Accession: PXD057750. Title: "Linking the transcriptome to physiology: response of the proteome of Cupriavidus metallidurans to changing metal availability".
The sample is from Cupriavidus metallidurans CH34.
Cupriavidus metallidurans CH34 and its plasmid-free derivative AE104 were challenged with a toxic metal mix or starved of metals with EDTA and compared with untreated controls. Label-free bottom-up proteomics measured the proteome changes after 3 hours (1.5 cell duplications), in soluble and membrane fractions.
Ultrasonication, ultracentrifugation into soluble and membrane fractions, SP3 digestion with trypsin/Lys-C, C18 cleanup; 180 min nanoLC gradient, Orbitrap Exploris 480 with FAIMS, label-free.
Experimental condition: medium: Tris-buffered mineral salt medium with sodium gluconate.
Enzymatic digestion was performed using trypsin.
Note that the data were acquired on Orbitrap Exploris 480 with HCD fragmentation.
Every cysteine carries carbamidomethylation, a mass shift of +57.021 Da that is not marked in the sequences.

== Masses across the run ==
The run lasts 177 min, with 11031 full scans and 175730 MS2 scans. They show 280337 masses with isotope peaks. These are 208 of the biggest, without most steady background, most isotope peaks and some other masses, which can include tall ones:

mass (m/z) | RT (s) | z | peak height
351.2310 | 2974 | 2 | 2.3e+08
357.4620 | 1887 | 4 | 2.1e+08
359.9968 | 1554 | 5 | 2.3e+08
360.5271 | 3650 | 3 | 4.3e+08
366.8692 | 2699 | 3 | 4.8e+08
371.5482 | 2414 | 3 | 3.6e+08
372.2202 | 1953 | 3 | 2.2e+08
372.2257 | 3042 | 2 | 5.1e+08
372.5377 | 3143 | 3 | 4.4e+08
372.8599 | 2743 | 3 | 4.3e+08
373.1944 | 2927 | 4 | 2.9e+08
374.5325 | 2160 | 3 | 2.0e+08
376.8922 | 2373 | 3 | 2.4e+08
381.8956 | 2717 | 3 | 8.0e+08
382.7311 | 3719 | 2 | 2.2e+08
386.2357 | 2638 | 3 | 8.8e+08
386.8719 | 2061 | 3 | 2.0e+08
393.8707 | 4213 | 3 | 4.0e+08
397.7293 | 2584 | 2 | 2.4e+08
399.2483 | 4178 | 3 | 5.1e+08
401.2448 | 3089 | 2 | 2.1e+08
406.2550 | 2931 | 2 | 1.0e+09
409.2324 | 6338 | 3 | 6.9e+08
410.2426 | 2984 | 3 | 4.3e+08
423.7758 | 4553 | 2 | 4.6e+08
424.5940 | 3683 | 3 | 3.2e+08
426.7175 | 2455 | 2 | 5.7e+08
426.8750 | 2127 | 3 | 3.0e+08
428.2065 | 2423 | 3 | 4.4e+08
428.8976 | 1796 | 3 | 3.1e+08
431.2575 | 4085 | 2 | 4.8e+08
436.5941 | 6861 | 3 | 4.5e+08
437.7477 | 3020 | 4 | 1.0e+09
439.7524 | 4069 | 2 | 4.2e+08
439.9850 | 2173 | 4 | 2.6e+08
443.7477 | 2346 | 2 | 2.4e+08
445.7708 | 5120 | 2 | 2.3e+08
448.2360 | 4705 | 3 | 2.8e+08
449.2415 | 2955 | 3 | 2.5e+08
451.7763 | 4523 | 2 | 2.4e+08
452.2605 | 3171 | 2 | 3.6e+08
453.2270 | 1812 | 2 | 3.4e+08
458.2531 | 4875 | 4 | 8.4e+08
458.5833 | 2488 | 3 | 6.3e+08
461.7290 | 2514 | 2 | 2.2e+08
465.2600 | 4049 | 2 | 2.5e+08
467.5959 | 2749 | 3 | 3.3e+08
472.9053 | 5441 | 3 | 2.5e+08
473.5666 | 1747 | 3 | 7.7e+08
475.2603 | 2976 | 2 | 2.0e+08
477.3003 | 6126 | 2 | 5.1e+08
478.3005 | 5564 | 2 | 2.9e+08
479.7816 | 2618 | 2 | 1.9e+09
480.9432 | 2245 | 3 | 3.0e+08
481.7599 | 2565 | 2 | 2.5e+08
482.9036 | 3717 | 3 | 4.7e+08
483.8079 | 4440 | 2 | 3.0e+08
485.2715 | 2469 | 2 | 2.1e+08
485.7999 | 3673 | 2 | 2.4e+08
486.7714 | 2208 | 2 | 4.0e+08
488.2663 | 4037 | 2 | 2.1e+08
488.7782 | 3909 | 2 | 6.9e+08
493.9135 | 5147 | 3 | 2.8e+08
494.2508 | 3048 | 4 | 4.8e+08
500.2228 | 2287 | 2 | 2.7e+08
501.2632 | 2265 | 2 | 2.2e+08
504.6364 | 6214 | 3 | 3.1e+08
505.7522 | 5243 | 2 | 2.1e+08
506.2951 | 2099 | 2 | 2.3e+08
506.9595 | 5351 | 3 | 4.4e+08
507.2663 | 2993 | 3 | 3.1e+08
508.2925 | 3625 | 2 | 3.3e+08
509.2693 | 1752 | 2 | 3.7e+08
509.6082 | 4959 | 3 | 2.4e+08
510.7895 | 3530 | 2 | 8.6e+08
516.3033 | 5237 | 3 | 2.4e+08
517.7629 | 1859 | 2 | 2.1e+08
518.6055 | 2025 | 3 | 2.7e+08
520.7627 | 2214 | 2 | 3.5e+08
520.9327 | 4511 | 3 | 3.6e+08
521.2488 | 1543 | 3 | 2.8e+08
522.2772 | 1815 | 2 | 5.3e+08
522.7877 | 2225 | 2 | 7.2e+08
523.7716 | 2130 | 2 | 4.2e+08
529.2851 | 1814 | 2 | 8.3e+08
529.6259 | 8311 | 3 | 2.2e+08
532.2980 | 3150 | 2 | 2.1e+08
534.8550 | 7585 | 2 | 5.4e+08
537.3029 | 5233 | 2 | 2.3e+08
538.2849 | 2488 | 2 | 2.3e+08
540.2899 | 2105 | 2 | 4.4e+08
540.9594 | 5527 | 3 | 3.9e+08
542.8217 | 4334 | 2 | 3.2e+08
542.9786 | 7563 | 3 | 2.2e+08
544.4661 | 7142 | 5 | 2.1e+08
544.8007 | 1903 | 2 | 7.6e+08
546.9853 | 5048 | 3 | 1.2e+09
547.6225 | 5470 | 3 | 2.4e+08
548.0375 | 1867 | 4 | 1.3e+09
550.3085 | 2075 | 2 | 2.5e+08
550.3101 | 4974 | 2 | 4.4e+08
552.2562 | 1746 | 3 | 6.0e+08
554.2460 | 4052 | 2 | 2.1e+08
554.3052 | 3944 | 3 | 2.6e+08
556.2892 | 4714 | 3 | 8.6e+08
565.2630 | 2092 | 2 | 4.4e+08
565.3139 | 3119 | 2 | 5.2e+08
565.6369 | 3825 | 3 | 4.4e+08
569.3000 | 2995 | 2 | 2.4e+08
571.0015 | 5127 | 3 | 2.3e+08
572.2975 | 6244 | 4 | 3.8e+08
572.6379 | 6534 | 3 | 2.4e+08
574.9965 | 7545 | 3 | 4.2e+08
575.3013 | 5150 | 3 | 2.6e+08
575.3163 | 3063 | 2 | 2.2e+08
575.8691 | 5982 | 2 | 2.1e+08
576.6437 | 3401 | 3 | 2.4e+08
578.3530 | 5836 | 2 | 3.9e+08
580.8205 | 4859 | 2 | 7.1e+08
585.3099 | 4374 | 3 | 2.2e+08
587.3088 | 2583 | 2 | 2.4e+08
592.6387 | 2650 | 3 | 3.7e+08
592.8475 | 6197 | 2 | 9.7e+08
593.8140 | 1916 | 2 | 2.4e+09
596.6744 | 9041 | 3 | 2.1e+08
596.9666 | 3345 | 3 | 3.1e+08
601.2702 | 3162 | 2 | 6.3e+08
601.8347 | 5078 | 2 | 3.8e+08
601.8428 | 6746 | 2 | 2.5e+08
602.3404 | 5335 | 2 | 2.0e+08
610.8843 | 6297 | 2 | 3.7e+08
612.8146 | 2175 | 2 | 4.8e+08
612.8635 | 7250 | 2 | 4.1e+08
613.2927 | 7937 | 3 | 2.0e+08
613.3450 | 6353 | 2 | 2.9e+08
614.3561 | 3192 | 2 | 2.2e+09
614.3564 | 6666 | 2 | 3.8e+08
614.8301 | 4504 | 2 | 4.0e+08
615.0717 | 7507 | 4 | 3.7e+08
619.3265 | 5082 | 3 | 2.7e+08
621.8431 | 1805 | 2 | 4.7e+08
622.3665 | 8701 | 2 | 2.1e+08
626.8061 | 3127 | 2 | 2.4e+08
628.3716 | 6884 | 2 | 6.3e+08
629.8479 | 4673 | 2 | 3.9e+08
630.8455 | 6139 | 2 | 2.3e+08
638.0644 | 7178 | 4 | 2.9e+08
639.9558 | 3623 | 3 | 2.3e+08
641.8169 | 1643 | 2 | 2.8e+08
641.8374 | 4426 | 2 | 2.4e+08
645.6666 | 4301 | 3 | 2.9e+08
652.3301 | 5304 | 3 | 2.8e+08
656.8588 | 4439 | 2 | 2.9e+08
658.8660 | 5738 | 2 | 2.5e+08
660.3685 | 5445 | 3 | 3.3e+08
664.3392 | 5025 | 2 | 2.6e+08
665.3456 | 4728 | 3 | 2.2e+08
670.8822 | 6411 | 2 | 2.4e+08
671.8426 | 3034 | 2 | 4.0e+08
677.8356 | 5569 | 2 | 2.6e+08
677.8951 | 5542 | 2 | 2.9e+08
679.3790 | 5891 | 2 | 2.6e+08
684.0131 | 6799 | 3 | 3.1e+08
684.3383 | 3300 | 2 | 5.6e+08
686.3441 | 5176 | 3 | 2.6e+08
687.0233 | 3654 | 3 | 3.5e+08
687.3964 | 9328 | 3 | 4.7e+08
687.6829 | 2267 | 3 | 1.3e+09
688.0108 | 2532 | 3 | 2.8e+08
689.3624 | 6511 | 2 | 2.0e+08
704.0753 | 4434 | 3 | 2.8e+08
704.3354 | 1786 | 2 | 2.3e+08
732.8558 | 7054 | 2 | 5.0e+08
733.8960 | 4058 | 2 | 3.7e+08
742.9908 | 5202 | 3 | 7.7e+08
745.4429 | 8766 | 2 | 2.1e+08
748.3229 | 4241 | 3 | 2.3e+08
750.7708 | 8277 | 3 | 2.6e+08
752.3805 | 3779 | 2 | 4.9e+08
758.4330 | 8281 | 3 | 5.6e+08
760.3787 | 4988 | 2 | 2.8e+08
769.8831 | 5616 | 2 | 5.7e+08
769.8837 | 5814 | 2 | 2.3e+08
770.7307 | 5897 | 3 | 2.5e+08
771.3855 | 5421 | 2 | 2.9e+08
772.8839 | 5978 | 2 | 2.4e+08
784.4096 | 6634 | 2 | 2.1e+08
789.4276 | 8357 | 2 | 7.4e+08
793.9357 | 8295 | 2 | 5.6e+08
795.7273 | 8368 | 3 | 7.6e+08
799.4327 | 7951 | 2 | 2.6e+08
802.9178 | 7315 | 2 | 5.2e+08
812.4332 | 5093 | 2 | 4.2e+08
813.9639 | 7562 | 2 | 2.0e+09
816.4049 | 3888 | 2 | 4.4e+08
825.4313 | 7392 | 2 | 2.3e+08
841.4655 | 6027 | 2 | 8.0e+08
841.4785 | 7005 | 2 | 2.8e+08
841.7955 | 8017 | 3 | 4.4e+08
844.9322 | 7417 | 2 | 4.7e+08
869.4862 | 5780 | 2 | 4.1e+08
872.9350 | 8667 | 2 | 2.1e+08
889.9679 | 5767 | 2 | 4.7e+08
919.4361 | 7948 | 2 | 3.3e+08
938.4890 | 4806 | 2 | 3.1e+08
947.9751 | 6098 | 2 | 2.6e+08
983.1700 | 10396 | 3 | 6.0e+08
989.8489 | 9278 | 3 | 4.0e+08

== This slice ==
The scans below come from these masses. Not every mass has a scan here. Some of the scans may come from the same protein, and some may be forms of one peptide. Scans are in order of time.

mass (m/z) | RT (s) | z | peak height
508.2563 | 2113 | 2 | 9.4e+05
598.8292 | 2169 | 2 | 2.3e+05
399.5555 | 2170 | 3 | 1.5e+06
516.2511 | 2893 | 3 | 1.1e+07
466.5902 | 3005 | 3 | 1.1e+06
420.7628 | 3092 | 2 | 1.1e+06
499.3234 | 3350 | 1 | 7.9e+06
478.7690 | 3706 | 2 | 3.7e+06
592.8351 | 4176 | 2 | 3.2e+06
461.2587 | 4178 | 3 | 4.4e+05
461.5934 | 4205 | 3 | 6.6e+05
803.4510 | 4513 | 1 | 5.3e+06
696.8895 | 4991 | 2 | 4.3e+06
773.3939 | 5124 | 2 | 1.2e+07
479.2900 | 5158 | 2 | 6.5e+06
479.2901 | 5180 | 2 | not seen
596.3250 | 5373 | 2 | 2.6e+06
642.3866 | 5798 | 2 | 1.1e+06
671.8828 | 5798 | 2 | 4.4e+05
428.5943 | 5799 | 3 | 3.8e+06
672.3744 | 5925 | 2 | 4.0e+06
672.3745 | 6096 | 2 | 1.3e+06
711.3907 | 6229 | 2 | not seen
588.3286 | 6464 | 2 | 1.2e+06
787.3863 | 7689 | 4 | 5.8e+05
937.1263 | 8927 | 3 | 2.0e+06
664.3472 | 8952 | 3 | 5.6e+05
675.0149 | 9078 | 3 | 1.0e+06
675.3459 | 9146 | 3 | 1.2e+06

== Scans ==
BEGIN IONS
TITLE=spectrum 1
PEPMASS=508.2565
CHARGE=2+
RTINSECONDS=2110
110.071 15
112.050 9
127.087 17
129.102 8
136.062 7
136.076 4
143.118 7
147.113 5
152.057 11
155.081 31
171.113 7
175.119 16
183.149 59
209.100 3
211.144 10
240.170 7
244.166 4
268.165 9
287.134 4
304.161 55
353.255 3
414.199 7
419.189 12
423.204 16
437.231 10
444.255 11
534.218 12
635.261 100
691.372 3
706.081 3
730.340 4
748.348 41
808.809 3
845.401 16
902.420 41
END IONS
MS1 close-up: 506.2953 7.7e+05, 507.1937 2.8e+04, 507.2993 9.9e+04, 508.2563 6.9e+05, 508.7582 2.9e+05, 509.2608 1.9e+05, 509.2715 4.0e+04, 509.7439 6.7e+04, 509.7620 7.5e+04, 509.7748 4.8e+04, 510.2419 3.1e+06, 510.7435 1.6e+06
Assignments:
175.12 → y1
304.16 → y2
419.19 → y3
534.22 → y4
635.26 → y5
748.35 → y6
845.40 → y7
423.20 → y7²⁺
902.42 → y8
171.11 → b2
268.17 → b3
287.13 → y2-NH3
730.34 → y6-H2O
414.20 → y7-H2O²⁺
143.12 → a2
240.17 → a3
127.09 → int(GP-CO)
155.08 → int(GP)
183.15 → int(PI-CO)
211.14 → int(PI)
Possible peptides:
#1 IGPITDDER (0.99)
Source protein: ATPase (yjgR, Q1LQA4)

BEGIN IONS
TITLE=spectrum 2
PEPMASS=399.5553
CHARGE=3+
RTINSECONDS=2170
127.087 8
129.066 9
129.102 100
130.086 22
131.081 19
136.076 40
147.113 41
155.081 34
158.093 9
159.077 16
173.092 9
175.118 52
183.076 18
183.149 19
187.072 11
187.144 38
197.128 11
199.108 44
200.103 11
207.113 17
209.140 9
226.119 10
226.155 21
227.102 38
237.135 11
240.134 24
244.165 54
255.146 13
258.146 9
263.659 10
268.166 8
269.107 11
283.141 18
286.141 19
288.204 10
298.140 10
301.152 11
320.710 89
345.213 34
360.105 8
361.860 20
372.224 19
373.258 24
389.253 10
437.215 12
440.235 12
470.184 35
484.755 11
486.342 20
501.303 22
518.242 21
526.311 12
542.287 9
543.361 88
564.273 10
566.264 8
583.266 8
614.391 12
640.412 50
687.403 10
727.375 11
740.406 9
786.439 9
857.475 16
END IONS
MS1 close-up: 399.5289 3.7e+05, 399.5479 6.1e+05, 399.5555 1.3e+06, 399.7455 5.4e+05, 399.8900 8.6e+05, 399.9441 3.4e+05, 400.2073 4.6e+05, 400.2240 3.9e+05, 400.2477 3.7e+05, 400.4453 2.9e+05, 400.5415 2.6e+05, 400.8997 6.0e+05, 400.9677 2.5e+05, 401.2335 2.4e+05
Assignments:
147.11 → y1
244.17 → y2
501.30 → y4
614.39 → y5
786.44 → y7
857.48 → y8
542.29 → y10²⁺
361.86 → y10³⁺
583.27 → b6
129.10 → y1-H2O
130.09 → y1-NH3
226.16 → y2-H2O
484.76 → y9-H2O²⁺
183.15 → a2
Possible peptides:
#1 LPEAGDLEKPK (0.99)
Source protein: ATPase (yjgR, Q1LQA4)
Apparently also in the isolation window: GTPGIVVR [z=2] - b2 159.08, y1 175.12, y3 373.26, y4 486.34, y5 543.36, y6 640.41

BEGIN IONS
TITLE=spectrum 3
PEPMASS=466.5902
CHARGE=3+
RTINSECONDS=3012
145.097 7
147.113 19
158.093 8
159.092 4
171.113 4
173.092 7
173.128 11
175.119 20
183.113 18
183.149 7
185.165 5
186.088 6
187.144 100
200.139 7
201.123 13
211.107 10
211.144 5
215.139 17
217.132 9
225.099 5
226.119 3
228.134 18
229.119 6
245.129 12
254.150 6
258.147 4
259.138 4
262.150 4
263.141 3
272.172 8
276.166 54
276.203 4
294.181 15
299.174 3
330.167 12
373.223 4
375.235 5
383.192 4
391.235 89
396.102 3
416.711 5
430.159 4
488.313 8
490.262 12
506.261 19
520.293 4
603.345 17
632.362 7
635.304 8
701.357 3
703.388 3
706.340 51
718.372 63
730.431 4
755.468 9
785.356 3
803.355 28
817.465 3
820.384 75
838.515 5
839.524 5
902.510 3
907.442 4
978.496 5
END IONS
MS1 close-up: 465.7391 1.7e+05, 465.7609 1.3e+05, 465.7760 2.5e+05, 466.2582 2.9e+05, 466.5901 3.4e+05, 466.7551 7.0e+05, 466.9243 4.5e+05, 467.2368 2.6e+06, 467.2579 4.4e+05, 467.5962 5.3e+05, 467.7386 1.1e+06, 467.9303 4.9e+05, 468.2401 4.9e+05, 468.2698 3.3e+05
Assignments:
175.12 → y1
262.15 → y2
375.24 → y3
488.31 → y4
755.47 → y7
902.51 → y8
520.29 → y9²⁺
173.09 → b2
158.09 → y1-NH3
245.13 → y2-NH3
838.52 → y8-CH4SO
254.15 → b3-H2O
145.10 → a2
839.52 → y8-CH4SO iso1
Possible peptides:
#1 ATVSHM(ox)GPLLLSR (0.90)
Source protein: ATPase (yjgR, Q1LQA4)
Apparently also in the isolation window: INAEDPFK [z=2] - y1 147.11, b2 228.13, y2 294.18, y3 391.24, y4 506.26, y5 635.30, y6 706.34, y7 820.38

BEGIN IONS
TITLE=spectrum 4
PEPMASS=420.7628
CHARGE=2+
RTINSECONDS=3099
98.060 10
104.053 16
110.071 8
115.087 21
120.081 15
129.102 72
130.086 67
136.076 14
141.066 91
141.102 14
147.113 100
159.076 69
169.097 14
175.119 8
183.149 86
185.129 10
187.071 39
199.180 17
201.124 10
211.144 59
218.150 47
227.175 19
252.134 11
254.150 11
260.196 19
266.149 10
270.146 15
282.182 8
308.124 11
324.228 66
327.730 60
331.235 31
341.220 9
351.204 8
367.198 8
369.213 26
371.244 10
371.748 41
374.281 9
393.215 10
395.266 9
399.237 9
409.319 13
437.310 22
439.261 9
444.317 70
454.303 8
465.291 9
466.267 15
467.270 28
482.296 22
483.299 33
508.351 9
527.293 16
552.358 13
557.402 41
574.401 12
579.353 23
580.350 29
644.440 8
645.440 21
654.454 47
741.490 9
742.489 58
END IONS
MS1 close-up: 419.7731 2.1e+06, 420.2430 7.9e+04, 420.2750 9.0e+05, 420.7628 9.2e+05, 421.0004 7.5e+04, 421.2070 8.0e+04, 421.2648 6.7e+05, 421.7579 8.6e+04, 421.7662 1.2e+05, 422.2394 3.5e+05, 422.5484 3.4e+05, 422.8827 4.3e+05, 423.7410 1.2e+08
Assignments:
147.11 → y1
218.15 → y2
331.24 → y3
444.32 → y4
557.40 → y5
654.45 → y6
327.73 → y6²⁺
187.07 → b2
129.10 → y1-H2O
130.09 → y1-NH3
201.12 → y2-NH3
159.08 → a2
324.23 → int(PIL)
437.31 → int(PILI)
508.35 → int(PILIA)
Possible peptides:
#1 ADPILIAK (0.99)
Source protein: ATPase (yjgR, Q1LQA4)

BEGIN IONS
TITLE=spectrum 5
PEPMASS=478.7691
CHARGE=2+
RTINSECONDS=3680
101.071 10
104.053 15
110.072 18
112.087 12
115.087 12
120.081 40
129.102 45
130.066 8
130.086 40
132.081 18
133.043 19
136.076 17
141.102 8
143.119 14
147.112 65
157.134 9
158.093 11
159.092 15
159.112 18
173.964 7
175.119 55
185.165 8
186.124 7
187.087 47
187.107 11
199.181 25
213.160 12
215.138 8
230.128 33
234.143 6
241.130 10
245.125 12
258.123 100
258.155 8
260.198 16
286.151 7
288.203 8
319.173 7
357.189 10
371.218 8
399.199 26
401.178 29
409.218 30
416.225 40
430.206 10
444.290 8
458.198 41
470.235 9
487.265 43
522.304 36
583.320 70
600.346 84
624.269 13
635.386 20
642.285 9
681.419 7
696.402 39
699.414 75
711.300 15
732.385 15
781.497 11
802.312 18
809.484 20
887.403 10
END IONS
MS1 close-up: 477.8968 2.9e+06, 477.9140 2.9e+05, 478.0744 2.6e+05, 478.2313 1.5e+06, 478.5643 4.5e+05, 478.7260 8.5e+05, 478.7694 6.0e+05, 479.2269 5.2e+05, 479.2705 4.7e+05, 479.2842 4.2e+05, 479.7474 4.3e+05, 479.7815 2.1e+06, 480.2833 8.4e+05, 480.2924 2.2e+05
Assignments:
175.12 → y1
319.17 → y3
416.23 → y4
487.27 → y5
600.35 → y6
699.41 → y7
258.12 → b2
357.19 → b3
158.09 → y1-NH3
245.13 → y2-NH3
399.20 → y4-NH3
470.24 → y5-NH3
583.32 → y6-NH3
230.13 → a2
112.09 → imm R-NH3
159.09 → imm W
Possible peptides:
#1 AWVLAPGSR (0.99)
Source protein: ATPase (yjgR, Q1LQA4)

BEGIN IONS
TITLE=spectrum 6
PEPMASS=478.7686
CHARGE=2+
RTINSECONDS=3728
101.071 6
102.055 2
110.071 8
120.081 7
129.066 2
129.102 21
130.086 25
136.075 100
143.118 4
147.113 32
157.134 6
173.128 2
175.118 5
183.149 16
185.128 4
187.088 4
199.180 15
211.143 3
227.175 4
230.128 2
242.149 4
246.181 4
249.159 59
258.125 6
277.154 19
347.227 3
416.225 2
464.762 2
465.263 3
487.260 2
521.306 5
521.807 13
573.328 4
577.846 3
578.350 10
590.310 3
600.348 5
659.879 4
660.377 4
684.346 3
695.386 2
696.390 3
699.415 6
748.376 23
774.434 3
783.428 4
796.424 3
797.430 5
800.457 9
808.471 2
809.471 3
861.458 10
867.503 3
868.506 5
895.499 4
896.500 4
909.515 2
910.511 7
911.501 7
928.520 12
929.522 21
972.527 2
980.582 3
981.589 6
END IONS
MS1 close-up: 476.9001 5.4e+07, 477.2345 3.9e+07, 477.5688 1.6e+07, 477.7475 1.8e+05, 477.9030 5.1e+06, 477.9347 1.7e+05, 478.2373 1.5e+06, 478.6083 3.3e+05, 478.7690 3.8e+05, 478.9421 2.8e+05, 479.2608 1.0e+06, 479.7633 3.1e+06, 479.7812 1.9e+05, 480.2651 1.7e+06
Same precursor as scan 5. Shared peaks include that scan's b2, y1, y4, y5, y6 and y7.
Assignments:
175.12 → y1
416.23 → y4
487.26 → y5
600.35 → y6
699.42 → y7
258.13 → b2
695.39 → b7
230.13 → a2
Possible peptides:
#1 AWVLAPGSR (0.90)
Source protein: ATPase (yjgR, Q1LQA4)

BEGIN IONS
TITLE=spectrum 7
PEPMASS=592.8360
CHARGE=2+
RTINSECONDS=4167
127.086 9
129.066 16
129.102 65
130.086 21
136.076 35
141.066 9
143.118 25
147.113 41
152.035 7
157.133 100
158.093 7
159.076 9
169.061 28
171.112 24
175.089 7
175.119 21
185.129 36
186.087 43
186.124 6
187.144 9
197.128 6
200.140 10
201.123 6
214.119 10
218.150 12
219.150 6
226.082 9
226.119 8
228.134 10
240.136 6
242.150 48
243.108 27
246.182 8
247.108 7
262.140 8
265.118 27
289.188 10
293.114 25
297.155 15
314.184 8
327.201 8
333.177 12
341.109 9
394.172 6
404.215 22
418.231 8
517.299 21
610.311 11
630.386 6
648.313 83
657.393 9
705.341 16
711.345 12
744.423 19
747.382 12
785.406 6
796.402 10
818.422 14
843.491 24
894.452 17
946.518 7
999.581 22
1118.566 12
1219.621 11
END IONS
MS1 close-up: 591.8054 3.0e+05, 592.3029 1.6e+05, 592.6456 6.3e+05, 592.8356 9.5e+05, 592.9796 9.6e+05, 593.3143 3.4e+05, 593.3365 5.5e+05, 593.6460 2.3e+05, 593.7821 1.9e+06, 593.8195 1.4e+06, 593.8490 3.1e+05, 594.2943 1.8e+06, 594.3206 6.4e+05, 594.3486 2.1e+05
Assignments:
147.11 → y1
262.14 → y2
333.18 → y3
404.22 → y4
517.30 → y5
630.39 → y6
744.42 → y7
843.49 → y8
999.58 → y10
186.09 → b2
243.11 → b3
129.10 → y1-H2O
130.09 → y1-NH3
169.06 → b2-NH3
226.08 → b3-NH3
158.09 → a2
327.20 → int(VNI)
Possible peptides:
#1 GQGVVNILAADK (0.99)
Source protein: ATPase (yjgR, Q1LQA4)

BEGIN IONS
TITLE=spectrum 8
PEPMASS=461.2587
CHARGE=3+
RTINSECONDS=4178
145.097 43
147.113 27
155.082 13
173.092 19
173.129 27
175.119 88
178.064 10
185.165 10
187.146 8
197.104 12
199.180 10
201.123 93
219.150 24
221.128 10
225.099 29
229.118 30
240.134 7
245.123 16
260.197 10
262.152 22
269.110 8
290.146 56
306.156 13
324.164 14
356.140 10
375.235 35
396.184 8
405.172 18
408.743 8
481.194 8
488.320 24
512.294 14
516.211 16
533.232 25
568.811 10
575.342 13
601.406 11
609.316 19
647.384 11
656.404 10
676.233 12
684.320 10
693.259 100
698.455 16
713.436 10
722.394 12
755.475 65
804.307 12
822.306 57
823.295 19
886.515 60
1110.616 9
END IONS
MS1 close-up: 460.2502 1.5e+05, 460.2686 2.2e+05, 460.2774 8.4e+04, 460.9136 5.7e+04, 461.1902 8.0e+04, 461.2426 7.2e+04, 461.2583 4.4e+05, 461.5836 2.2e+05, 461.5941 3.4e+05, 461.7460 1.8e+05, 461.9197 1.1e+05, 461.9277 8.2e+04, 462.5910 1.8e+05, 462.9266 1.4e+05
Against scan 3, the neutral mass is about 15.99 Da lighter. The peaks in common include scan 3's b2, y1, y2, y3, y4 and y7. Moved by the same mass, divided by the ion's charge: scan 3's y8 to 886.52, y9²⁺ to 512.29.
Assignments:
175.12 → y1
262.15 → y2
375.24 → y3
488.32 → y4
601.41 → y5
698.46 → y6
755.48 → y7
886.52 → y8
512.29 → y9²⁺
1110.62 → y10
173.09 → b2
684.32 → b7
245.12 → y2-NH3
155.08 → b2-H2O
145.10 → a2
356.14 → int(SHM)
Possible peptides:
#1 ATVSHMGPLLLSR (0.99)
Source protein: ATPase (yjgR, Q1LQA4)

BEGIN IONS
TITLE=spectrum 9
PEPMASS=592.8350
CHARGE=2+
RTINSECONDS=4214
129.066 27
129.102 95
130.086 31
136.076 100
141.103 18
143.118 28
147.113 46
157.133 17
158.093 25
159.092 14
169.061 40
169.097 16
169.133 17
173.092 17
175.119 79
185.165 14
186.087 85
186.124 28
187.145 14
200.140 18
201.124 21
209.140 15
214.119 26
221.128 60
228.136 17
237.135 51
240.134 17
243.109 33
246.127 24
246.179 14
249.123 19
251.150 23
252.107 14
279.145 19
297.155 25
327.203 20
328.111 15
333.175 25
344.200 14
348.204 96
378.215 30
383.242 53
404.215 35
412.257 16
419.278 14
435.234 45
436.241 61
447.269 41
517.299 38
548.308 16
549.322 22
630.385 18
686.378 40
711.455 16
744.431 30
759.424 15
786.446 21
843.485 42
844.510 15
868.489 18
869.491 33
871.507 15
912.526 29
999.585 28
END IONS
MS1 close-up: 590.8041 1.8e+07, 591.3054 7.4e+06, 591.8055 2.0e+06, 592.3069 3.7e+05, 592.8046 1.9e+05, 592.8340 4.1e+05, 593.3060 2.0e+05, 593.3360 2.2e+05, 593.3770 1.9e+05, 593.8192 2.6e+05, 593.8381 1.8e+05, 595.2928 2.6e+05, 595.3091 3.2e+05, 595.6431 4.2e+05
The same precursor as scan 7. Recurring here: that scan's y1, y3, y4, y5, y6, y7, y8 and y10.
Assignments:
147.11 → y1
333.18 → y3
404.22 → y4
517.30 → y5
630.39 → y6
744.43 → y7
843.49 → y8
999.59 → y10
186.09 → b2
243.11 → b3
129.10 → y1-H2O
130.09 → y1-NH3
169.06 → b2-NH3
158.09 → a2
327.20 → int(VNI)
412.26 → int(NILA)
Possible peptides:
#1 GQGVVNILAADK (0.99)
Source protein: ATPase (yjgR, Q1LQA4)

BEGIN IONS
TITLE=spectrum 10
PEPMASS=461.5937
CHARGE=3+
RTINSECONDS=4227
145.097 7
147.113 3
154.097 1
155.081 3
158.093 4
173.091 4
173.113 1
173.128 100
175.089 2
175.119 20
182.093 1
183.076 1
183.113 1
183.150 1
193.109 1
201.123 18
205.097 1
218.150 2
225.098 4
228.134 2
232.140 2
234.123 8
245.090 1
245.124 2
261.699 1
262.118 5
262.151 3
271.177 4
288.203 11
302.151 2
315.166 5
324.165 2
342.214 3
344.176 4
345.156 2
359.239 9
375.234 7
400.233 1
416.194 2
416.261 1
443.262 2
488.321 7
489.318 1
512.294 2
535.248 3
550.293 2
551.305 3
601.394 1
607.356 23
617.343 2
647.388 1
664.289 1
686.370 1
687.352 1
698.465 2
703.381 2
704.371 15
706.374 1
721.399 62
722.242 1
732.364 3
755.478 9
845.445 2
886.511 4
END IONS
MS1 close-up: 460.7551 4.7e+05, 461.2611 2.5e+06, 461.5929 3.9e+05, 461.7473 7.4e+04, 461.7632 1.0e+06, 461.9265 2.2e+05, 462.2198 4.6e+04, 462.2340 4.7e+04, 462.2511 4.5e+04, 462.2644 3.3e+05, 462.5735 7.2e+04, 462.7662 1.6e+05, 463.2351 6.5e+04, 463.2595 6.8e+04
Assignments:
175.12 → y1
262.15 → y2
375.23 → y3
488.32 → y4
601.39 → y5
698.47 → y6
755.48 → y7
886.51 → y8
512.29 → y9²⁺
173.09 → b2
158.09 → y1-NH3
245.12 → y2-NH3
155.08 → b2-H2O
145.10 → a2
Possible peptides:
#1 ATVSHMGPLLLSR at M+1 (0.99)
Source protein: ATPase (yjgR, Q1LQA4)

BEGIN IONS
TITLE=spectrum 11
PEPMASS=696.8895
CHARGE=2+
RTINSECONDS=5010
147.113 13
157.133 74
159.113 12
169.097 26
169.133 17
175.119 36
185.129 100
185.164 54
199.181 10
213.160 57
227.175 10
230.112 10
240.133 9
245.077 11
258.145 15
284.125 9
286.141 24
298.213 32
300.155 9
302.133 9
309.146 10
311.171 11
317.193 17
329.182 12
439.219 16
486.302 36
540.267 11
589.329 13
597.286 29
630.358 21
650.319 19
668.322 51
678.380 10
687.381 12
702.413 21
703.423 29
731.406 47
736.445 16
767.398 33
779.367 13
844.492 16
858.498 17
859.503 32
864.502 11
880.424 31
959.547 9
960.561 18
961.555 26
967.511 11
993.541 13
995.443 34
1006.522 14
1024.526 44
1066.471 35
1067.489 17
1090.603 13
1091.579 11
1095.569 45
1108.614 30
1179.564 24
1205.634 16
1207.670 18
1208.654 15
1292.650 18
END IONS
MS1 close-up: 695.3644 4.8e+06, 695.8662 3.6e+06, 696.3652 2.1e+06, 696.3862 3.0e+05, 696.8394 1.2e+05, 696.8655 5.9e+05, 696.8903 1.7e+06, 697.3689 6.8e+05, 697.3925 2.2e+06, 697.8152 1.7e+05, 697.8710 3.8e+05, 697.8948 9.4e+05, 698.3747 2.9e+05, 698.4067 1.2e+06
Assignments:
147.11 → y1
439.22 → y3
540.27 → y4
597.29 → y5
668.32 → y6
767.40 → y7
967.51 → y9
1024.53 → y10
1095.57 → y11
1208.65 → y12
185.13 → b2
298.21 → b3
258.15 → y2-H2O
650.32 → y6-H2O
1006.52 → y10-H2O
157.13 → a2
230.11 → int(AGT)
329.18 → int(IAGS)
Possible peptides:
#1 ALIAGSLVAGTYEK (0.99)
Source protein: ATPase (yjgR, Q1LQA4)

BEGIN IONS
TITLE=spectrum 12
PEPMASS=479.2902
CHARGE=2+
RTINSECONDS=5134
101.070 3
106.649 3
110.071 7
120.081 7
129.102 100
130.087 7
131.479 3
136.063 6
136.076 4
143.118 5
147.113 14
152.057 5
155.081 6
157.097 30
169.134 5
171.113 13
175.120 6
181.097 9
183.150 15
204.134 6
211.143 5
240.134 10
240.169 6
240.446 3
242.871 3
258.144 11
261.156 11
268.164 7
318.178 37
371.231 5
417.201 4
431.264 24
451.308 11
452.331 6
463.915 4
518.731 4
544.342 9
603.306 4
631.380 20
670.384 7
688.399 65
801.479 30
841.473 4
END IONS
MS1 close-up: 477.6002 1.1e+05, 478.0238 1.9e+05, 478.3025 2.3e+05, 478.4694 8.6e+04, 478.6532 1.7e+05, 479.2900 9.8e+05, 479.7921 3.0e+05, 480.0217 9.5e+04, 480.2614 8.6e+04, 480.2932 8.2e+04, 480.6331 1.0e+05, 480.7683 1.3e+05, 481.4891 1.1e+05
Assignments:
147.11 → y1
204.13 → y2
261.16 → y3
318.18 → y4
431.26 → y5
544.34 → y6
631.38 → y7
688.40 → y8
801.48 → y9
157.10 → b2
130.09 → y1-NH3
670.38 → y8-H2O
129.10 → a2
143.12 → int(LG-CO)
171.11 → int(LG)
240.13 → int(LGS-H2O)
258.14 → int(LGS)
371.23 → int(LGSL)
Possible peptides:
#1 GVLGSLLGGGK (0.99)
Source protein: ATPase (yjgR, Q1LQA4)

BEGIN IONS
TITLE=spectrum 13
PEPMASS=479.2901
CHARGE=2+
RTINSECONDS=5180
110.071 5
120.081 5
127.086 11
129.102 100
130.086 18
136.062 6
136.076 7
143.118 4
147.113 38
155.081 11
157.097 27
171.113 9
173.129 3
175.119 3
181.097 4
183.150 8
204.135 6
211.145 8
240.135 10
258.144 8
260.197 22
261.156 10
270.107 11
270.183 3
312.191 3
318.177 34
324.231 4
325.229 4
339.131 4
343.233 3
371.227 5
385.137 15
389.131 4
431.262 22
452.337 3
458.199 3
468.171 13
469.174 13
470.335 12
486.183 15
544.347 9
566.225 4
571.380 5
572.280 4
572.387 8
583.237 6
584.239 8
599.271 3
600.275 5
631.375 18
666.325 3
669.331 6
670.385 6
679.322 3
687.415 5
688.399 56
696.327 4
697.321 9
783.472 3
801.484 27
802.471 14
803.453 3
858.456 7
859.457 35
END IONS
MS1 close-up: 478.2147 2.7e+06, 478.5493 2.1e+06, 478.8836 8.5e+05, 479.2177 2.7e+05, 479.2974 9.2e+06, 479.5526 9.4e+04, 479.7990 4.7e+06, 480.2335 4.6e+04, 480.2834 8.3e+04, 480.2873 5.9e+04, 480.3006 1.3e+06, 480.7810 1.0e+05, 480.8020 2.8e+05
The same precursor as scan 12. The peaks in common include that scan's y2, y3, y4, y5, y6, y7, y8 and y9.
Assignments:
147.11 → y1
204.14 → y2
261.16 → y3
318.18 → y4
431.26 → y5
544.35 → y6
631.38 → y7
688.40 → y8
801.48 → y9
157.10 → b2
270.18 → b3
130.09 → y1-NH3
670.39 → y8-H2O
783.47 → y9-H2O
129.10 → a2
143.12 → int(LG-CO)
171.11 → int(LG)
240.14 → int(LGS-H2O)
258.14 → int(LGS)
371.23 → int(LGSL)
Possible peptides:
#1 GVLGSLLGGGK (0.99)
Source protein: ATPase (yjgR, Q1LQA4)

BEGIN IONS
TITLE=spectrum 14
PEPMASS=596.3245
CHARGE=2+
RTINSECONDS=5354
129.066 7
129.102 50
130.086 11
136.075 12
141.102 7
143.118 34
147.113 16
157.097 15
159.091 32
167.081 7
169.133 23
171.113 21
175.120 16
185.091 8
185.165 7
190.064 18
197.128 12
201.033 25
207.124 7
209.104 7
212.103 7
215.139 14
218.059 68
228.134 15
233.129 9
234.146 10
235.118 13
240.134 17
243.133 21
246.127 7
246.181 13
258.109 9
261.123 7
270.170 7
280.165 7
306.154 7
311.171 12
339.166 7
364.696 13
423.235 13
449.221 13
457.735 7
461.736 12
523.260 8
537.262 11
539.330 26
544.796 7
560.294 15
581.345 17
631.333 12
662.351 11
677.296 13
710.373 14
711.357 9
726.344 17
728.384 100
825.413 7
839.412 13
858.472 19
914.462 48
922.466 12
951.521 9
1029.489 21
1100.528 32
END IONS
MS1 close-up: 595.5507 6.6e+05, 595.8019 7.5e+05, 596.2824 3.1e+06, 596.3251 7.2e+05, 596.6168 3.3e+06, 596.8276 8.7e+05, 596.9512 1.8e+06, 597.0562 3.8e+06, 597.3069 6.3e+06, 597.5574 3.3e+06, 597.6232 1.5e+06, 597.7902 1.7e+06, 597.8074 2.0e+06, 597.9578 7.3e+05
Assignments:
147.11 → y1
246.18 → y2
726.34 → y6
825.41 → y7
922.47 → y8
461.74 → y8²⁺
171.11 → b2
129.10 → y1-H2O
130.09 → y1-NH3
662.35 → y6-CH4SO
858.47 → y8-CH4SO
143.12 → a2
Possible peptides:
#1 LGVPVFM(ox)ADVK (0.90)
Source protein: ATPase (yjgR, Q1LQA4)
Apparently also in the isolation window: GCLEAGVADWPAHFTR [z=3] - y1 175.12, b2 218.06, y3 423.24, y4 560.29, y5 631.33, y6 728.38, y7 914.46, y8 1029.49, y9 1100.53

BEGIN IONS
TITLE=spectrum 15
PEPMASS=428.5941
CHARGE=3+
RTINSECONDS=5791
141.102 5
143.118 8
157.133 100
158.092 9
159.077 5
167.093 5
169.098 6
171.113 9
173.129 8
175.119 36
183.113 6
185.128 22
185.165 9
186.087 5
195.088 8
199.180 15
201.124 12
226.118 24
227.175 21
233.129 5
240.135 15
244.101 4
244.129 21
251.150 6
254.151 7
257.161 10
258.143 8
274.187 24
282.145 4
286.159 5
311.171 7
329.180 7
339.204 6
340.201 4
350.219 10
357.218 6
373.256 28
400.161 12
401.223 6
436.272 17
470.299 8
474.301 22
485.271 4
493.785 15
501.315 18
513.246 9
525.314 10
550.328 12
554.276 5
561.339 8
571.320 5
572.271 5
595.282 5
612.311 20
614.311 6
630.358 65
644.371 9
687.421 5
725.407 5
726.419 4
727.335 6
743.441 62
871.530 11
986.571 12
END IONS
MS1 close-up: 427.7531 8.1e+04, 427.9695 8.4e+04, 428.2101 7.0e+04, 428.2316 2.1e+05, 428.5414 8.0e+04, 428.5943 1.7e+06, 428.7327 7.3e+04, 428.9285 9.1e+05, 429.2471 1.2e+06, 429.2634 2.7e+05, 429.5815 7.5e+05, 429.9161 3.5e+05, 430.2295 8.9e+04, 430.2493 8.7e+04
Assignments:
175.12 → y1
274.19 → y2
373.26 → y3
501.32 → y4
630.36 → y5
743.44 → y6
871.53 → y7
436.27 → y7²⁺
986.57 → y8
493.79 → y8²⁺
550.33 → y9²⁺
185.13 → b2
158.09 → y1-NH3
257.16 → y2-NH3
726.42 → y6-NH3
485.27 → y8-NH3²⁺
157.13 → a2
199.18 → int(LL-CO)
227.18 → int(LL)
244.13 → int(DK)
470.30 → int(LLDK)
Possible peptides:
#1 ALLDKIEQVVR (0.99)
Source protein: ATPase (yjgR, Q1LQA4)
Apparently also in the isolation window: VLHFDLSTVVR [z=3] - b3 350.22, y4 474.30, y5 561.34, b5 612.31

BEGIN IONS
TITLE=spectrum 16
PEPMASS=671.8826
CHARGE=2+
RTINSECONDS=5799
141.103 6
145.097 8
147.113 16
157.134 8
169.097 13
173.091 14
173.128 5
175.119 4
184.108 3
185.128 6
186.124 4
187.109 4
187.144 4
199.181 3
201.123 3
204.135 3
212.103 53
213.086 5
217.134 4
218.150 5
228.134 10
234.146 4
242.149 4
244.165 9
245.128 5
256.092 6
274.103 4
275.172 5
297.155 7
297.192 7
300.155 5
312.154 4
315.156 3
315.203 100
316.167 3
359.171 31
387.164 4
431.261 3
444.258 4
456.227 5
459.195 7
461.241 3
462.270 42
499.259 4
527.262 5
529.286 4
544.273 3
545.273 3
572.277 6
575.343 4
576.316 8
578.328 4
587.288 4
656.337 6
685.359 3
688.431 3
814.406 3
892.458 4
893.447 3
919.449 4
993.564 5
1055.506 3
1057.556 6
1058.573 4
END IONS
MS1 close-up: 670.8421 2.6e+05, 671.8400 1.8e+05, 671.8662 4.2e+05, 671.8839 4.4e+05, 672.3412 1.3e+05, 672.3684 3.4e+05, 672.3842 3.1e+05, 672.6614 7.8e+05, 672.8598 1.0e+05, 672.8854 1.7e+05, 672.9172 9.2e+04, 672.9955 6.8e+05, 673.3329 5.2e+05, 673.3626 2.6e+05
Assignments:
147.11 → y1
234.15 → y2
575.34 → y5
688.43 → y6
185.13 → b2
300.16 → b3
157.13 → a2
Possible peptides:
#1 IADANGLLLLDSK (0.90)
Source protein: ATPase (yjgR, Q1LQA4)

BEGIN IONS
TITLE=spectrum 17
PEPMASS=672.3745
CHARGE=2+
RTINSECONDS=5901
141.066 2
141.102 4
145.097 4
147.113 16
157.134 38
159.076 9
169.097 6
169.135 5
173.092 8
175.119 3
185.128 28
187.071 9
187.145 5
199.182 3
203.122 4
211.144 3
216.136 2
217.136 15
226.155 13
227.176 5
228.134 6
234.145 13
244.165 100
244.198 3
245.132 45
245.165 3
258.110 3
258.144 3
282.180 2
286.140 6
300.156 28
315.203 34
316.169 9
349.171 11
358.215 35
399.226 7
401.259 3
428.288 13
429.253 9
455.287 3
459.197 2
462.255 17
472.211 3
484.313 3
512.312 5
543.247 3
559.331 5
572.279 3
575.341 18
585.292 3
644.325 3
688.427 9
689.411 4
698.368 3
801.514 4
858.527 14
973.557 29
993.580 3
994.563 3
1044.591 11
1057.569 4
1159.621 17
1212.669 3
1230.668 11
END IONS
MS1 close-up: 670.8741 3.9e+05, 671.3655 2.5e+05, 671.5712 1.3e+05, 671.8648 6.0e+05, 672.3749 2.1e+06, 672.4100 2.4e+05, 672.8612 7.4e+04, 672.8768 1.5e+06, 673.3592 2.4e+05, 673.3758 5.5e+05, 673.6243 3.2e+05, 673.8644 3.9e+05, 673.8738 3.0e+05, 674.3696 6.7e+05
Compared with scan 16, the neutral mass is about 0.98 Da heavier. Recurring here: scan 16's b2, b3, y1, y2, y5 and y6.
Assignments:
147.11 → y1
234.15 → y2
349.17 → y3
462.26 → y4
575.34 → y5
688.43 → y6
801.51 → y7
401.26 → y7²⁺
858.53 → y8
973.56 → y9
1044.59 → y10
1159.62 → y11
1230.67 → y12
185.13 → b2
300.16 → b3
543.25 → b6
216.14 → y2-H2O
1212.67 → y12-H2O
157.13 → a2
258.11 → int(ADA)
286.14 → int(N(deam)GL)
399.23 → int(N(deam)GLL)
455.29 → int(LLLD)
Possible peptides:
#1 IADAN(deam)GLLLLDSK (0.99)
Source protein: ATPase (yjgR, Q1LQA4)

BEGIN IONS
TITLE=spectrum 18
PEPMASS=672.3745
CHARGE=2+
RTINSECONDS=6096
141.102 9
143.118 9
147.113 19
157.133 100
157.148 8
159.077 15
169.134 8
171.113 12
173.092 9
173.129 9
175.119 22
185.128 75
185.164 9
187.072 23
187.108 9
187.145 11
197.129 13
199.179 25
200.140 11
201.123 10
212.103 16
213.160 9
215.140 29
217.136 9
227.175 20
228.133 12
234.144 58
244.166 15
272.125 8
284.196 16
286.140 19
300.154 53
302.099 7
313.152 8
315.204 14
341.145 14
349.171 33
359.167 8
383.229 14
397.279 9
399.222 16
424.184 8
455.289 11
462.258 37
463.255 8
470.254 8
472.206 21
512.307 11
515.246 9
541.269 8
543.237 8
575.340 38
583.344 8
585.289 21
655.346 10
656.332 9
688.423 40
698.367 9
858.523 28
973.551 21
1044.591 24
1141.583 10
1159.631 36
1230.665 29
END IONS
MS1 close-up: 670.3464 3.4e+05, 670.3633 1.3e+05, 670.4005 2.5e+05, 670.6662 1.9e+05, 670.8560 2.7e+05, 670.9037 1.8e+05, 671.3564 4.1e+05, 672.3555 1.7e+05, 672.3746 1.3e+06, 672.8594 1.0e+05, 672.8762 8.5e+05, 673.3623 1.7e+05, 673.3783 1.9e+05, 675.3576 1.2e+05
The same precursor as scan 17, but 3 min later. Shared peaks include scan 17's y4, y5, y6, y8, y9, y10, y11 and y12.
Assignments:
147.11 → y1
234.14 → y2
349.17 → y3
462.26 → y4
575.34 → y5
688.42 → y6
858.52 → y8
973.55 → y9
1044.59 → y10
1159.63 → y11
1230.67 → y12
185.13 → b2
300.15 → b3
543.24 → b6
656.33 → b7
157.13 → a2
515.25 → a6
143.12 → int(GL-CO)
159.08 → int(AD-CO)
171.11 → int(GL)
187.07 → int(AD)
199.18 → int(LL-CO)
227.18 → int(LL)
284.20 → int(GLL)
286.14 → int(N(deam)GL)
302.10 → int(DAN(deam))
397.28 → int(GLLL)
399.22 → int(N(deam)GLL)
Possible peptides:
#1 IADAN(deam)GLLLLDSK (0.99)
Source protein: ATPase (yjgR, Q1LQA4)

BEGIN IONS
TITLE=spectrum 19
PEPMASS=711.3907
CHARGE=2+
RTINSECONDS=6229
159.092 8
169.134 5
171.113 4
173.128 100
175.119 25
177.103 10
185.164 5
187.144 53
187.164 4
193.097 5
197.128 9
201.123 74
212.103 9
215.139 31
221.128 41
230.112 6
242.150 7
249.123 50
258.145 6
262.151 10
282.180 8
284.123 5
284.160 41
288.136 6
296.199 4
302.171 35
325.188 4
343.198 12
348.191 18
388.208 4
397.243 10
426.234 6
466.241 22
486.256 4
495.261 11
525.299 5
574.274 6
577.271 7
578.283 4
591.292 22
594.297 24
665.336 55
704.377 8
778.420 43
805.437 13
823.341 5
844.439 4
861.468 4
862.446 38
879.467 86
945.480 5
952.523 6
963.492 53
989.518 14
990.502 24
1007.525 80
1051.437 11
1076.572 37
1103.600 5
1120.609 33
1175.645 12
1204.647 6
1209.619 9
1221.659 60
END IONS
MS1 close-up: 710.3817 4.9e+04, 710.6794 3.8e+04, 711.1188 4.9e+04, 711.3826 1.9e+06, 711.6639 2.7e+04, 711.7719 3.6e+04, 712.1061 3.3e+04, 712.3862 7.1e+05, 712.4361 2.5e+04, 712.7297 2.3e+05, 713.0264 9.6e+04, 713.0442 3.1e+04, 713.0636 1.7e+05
Assignments:
175.12 → y1
262.15 → y2
466.24 → y4
594.30 → y5
665.34 → y6
778.42 → y7
879.47 → y8
1007.53 → y9
1120.61 → y10
1221.66 → y11
201.12 → b2
302.17 → b3
577.27 → y5-NH3
862.45 → y8-NH3
989.52 → y9-H2O
990.50 → y9-NH3
495.26 → y9-H2O²⁺
284.16 → b3-H2O
397.24 → b4-H2O
525.30 → b5-H2O
173.13 → a2
187.14 → int(TL-CO)
197.13 → int(TL-H2O)
212.10 → int(QT-H2O)
215.14 → int(TL)
230.11 → int(QT)
242.15 → int(LQ)
325.19 → int(TLQ-H2O)
343.20 → int(TLQ)
Possible peptides:
#1 TVTLQTLAQGFSR (0.99)
Source protein: ATPase (yjgR, Q1LQA4)
Apparently also in the isolation window: TFVLTGTLPTMSR [z=2] - b2 249.12, b3 348.19, y5 591.29, y6 704.38, y9 963.49, y10 1076.57, y11 1175.65

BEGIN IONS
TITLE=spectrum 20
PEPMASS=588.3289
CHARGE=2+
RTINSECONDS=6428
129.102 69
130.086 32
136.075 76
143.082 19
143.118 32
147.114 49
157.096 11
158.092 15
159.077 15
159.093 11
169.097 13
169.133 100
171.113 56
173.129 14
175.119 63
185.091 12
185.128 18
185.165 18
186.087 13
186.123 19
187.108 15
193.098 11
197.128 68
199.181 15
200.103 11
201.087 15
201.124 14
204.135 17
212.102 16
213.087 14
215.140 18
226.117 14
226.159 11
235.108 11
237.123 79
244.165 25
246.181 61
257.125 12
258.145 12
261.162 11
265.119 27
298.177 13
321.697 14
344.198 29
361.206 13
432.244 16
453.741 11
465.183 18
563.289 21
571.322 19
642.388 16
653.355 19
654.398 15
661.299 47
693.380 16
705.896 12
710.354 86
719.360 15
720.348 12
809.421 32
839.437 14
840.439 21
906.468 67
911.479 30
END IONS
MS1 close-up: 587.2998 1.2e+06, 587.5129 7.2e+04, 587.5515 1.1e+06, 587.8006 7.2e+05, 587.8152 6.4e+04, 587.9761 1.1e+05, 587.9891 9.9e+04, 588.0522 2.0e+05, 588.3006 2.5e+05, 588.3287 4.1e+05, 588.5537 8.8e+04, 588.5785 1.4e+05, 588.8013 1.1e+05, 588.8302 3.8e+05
Relative to scan 14, this peptide measures about 15.99 Da lighter. The peaks in common include scan 14's b2, y1 and y2. Shifted by that mass, divided by the ion's charge: that scan's y6 to 710.35, y7 to 809.42, y8 to 906.47, y8²⁺ to 453.74.
Assignments:
147.11 → y1
246.18 → y2
361.21 → y3
432.24 → y4
563.29 → y5
710.35 → y6
809.42 → y7
906.47 → y8
453.74 → y8²⁺
171.11 → b2
129.10 → y1-H2O
130.09 → y1-NH3
143.12 → a2
344.20 → int(PVF)
465.18 → int(FMAD)
661.30 → int(PVFMAD)
Possible peptides:
#1 LGVPVFMADVK (0.99)
Source protein: ATPase (yjgR, Q1LQA4)

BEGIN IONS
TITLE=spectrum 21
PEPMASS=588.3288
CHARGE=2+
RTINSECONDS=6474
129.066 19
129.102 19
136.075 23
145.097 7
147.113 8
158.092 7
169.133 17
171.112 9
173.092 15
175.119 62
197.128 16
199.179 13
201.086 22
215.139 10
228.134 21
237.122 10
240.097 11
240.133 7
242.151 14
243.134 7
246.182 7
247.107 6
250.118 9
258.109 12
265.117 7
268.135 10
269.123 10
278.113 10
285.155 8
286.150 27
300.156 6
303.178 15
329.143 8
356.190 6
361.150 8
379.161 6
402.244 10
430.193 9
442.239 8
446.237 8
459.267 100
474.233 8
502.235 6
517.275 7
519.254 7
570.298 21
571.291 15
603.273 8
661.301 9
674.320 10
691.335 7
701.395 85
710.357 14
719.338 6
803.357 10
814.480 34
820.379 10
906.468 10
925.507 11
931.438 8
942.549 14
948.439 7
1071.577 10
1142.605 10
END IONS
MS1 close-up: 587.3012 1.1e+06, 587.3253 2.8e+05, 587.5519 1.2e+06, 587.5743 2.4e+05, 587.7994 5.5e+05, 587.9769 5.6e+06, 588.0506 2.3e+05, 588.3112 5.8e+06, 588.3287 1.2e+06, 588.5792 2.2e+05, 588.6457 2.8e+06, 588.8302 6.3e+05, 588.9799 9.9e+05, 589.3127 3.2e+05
Same precursor as scan 20. The peaks in common include scan 20's b2, y1, y2, y6 and y8.
Assignments:
147.11 → y1
246.18 → y2
710.36 → y6
906.47 → y8
171.11 → b2
129.10 → y1-H2O
Possible peptides:
#1 LGVPVFMADVK (0.90)
Source protein: ATPase (yjgR, Q1LQA4)

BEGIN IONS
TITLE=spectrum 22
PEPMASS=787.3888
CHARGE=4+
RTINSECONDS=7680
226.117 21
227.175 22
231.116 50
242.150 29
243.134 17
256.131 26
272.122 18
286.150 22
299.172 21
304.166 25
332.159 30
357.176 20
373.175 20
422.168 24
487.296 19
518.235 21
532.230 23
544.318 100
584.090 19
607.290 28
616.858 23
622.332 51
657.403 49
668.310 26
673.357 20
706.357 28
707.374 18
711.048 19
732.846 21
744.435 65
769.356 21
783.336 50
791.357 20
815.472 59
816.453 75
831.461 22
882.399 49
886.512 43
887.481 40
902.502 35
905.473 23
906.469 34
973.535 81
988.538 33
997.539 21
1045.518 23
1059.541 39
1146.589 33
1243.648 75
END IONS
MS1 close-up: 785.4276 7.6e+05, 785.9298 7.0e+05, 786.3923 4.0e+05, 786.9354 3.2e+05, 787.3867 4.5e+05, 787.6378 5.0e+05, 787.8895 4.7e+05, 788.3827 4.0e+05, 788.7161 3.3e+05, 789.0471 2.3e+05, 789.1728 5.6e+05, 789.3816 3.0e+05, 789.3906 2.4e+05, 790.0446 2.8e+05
Assignments:
487.30 → y4
544.32 → y5
657.40 → y6
744.44 → y7
815.47 → y8
886.51 → y9
973.54 → y10
607.29 → b5
706.36 → b6
286.15 → y2-NH3
242.15 → int(IGA)
272.12 → int(VGD)
Possible peptides:
#1 AMLQYVGDNAGQFTTEYGNISAASIGAIQR (0.90)
Source protein: ATPase (yjgR, Q1LQA4)

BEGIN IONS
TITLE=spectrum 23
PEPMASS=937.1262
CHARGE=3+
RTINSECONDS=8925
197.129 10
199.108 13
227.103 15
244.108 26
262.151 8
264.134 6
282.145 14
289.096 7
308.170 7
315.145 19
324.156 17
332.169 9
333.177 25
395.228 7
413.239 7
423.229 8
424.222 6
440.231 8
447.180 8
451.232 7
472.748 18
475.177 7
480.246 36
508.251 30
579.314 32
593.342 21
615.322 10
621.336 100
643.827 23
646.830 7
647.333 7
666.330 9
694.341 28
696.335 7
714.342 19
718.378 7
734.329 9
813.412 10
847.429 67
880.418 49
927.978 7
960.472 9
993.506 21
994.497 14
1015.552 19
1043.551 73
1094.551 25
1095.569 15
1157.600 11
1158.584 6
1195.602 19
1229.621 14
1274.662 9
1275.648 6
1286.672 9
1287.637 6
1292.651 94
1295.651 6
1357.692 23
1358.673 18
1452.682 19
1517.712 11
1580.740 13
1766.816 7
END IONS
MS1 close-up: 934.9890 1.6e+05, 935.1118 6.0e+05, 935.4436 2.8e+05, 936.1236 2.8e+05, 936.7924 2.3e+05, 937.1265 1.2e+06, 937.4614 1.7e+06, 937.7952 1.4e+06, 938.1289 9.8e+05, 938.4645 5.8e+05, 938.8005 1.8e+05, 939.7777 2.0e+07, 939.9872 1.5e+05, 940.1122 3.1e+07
Assignments:
333.18 → y3
480.25 → y4
579.31 → y5
694.34 → y6
880.42 → y7
993.51 → y8
1094.55 → y9
1195.60 → y10
1292.65 → y11
646.83 → y11²⁺
1452.68 → y12
1580.74 → y14
1766.82 → y15
451.23 → b4
508.25 → b5
621.34 → b6
718.38 → b7
847.43 → b8
424.22 → b8²⁺
472.75 → b9²⁺
1043.55 → b10
1229.62 → b11
615.32 → b11²⁺
643.83 → b12²⁺
1357.69 → b13
1517.71 → b14
593.34 → a6
1015.55 → a10
197.13 → int(PV)
199.11 → int(PT)
227.10 → int(PE)
244.11 → int(WG)
289.10 → int(GAC)
308.17 → int(HGL)
315.15 → int(WGA)
324.16 → int(PEP)
413.24 → int(PTTL)
440.23 → int(PVWG)
475.18 → int(WGAC)
714.34 → int(PTTLWD)
647.33 → y11²⁺ iso1
Possible peptides:
#1 LAEHGLPEPVWGACPTTLWDVFGEK (0.99)
Source protein: ATPase (yjgR, Q1LQA4)

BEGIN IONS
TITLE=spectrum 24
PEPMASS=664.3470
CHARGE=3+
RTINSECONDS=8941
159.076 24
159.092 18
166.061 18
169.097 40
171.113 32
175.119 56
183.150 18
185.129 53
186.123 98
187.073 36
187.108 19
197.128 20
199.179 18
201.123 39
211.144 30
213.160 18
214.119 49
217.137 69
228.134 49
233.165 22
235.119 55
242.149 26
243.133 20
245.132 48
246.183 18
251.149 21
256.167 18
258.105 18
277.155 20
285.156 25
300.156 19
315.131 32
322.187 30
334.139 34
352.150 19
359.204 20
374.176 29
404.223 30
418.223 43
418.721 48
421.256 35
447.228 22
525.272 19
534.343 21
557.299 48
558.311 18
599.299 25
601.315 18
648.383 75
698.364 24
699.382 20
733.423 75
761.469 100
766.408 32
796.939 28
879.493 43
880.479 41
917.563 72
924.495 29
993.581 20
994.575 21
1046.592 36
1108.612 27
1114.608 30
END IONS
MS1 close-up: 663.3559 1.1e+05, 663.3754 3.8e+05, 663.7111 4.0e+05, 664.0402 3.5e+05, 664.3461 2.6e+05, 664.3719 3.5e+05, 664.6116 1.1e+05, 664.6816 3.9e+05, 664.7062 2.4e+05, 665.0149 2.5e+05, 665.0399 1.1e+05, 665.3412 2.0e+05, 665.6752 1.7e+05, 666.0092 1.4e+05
Assignments:
175.12 → y1
322.19 → y2
421.26 → y3
534.34 → y4
648.38 → y5
761.47 → y6
917.56 → y8
1046.59 → y9
245.13 → b2
374.18 → b3
217.14 → a2
Possible peptides:
#1 MLELNDTQEGVLNLVFR (0.99)
Source protein: ATPase (yjgR, Q1LQA4)
Apparently also in the isolation window: DAQLLGTALALESLVHPSR [z=3] - b2 187.07, b3 315.13, y3 359.20, y8 924.50, y10 1108.61

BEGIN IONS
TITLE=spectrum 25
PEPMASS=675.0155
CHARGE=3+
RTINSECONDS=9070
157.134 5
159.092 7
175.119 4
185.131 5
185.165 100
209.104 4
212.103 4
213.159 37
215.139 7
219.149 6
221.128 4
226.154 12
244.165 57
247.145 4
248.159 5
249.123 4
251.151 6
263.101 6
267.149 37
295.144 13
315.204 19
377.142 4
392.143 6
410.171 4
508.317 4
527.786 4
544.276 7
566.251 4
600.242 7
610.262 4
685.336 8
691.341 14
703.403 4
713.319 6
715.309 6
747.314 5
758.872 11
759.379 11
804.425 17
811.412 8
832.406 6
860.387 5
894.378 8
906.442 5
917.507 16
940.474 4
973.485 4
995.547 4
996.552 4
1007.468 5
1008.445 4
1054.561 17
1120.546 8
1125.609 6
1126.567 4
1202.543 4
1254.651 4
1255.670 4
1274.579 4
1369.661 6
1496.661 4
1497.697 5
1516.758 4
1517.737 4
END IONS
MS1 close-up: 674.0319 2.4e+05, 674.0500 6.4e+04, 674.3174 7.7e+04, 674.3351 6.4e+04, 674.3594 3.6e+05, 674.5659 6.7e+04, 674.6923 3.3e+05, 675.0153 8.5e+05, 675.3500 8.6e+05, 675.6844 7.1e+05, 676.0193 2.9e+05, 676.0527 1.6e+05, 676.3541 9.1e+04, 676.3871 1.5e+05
Assignments:
244.17 → y2
315.20 → y3
544.28 → y5
691.34 → y6
804.43 → y7
917.51 → y8
1054.56 → y9
527.79 → y9²⁺
1125.61 → y10
1254.65 → y11
1369.66 → y12
685.34 → y12²⁺
1516.76 → y13
758.87 → y13²⁺
832.41 → y14²⁺
213.16 → b2
226.15 → y2-H2O
185.17 → a2
209.10 → int(AH)
219.15 → int(VF-CO)
247.15 → int(VF)
251.15 → int(HL)
263.10 → int(FD)
267.15 → int(FF-CO)
295.14 → int(FF)
377.14 → int(FND)
392.14 → int(FDE)
410.17 → int(FFD)
759.38 → y13²⁺ iso1
Possible peptides:
#1 LVFFFDEAHLLFNDAPK (0.99)
Source protein: ATPase (yjgR, Q1LQA4)

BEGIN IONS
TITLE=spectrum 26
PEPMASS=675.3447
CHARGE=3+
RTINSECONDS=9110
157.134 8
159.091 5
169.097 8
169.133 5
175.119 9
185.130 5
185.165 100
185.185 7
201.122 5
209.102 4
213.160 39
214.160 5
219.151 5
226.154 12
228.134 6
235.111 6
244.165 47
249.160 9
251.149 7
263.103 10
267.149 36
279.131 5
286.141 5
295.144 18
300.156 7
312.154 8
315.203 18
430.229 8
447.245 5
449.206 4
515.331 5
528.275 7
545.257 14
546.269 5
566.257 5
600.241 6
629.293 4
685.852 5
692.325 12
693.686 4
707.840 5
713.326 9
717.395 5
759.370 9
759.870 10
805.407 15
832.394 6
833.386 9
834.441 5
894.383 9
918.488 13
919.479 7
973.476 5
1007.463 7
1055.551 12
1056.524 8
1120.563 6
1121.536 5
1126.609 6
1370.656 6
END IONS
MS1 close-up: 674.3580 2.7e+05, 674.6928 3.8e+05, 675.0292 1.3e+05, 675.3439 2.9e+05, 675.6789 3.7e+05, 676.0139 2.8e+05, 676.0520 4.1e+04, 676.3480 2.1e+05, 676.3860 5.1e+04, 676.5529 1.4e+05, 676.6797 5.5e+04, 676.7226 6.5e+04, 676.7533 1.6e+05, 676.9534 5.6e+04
Relative to scan 25, the neutral mass is about 0.99 Da heavier. The peaks in common include that scan's b2, y2 and y3. Shifted by that mass: that scan's y5 to 545.26, y6 to 692.33, y7 to 805.41, y8 to 918.49, y9 to 1055.55.
Assignments:
244.17 → y2
315.20 → y3
430.23 → y4
545.26 → y5
692.33 → y6
805.41 → y7
918.49 → y8
1055.55 → y9
528.28 → y9²⁺
1370.66 → y12
759.37 → y13²⁺
213.16 → b2
226.15 → y2-H2O
185.17 → a2
169.10 → int(AP)
209.10 → int(AH)
251.15 → int(HL)
263.10 → int(FD)
267.15 → int(FF-CO)
295.14 → int(FF)
214.16 → b2 iso1
759.87 → y13²⁺ iso1
Possible peptides:
#1 LVFFFDEAHLLFN(deam)DAPK (0.99)
Source protein: ATPase (yjgR, Q1LQA4)

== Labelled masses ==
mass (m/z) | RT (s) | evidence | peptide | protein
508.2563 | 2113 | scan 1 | IGPITDDER | yjgR
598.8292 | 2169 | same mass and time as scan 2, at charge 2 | LPEAGDLEKPK | yjgR
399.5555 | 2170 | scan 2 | LPEAGDLEKPK | yjgR
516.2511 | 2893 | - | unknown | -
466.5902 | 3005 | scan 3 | ATVSHM(ox)GPLLLSR | yjgR
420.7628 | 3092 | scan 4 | ADPILIAK | yjgR
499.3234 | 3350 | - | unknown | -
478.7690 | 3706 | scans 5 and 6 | AWVLAPGSR | yjgR
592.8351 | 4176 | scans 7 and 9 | GQGVVNILAADK | yjgR
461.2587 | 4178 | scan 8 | ATVSHMGPLLLSR | yjgR
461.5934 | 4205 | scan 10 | ATVSHMGPLLLSR at M+1 | yjgR
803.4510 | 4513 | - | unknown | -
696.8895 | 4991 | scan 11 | ALIAGSLVAGTYEK | yjgR
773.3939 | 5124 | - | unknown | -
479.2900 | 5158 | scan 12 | GVLGSLLGGGK | yjgR
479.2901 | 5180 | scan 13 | GVLGSLLGGGK | yjgR
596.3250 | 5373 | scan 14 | LGVPVFM(ox)ADVK | yjgR
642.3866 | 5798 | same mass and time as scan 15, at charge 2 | ALLDKIEQVVR | yjgR
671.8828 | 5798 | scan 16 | IADANGLLLLDSK | yjgR
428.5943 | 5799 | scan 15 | ALLDKIEQVVR | yjgR
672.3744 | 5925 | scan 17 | IADAN(deam)GLLLLDSK | yjgR
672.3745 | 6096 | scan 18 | IADAN(deam)GLLLLDSK | yjgR
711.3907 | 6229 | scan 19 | TVTLQTLAQGFSR | yjgR
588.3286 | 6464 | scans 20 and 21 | LGVPVFMADVK | yjgR
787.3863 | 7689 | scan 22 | AMLQYVGDNAGQFTTEYGNISAASIGAIQR | yjgR
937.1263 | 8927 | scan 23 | LAEHGLPEPVWGACPTTLWDVFGEK | yjgR
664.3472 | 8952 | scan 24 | MLELNDTQEGVLNLVFR | yjgR
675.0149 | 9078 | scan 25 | LVFFFDEAHLLFNDAPK | yjgR
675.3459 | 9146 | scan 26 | LVFFFDEAHLLFN(deam)DAPK | yjgR

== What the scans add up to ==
- Scans 1, 2, 3, 4, 5, 6, 7, 8, 9, 10, 11, 12, 13, 14, 15, 16, 17, 18, 19, 20, 21, 22, 23, 24, 25 and 26: 16 peptides of ATPase (yjgR, Q1LQA4). These scans cover residues 2-9, 37-60, 80-104, 110-152, 156-185, 215-226, 249-287, 377-394, 396-409 and 499-509 of its 511 residues.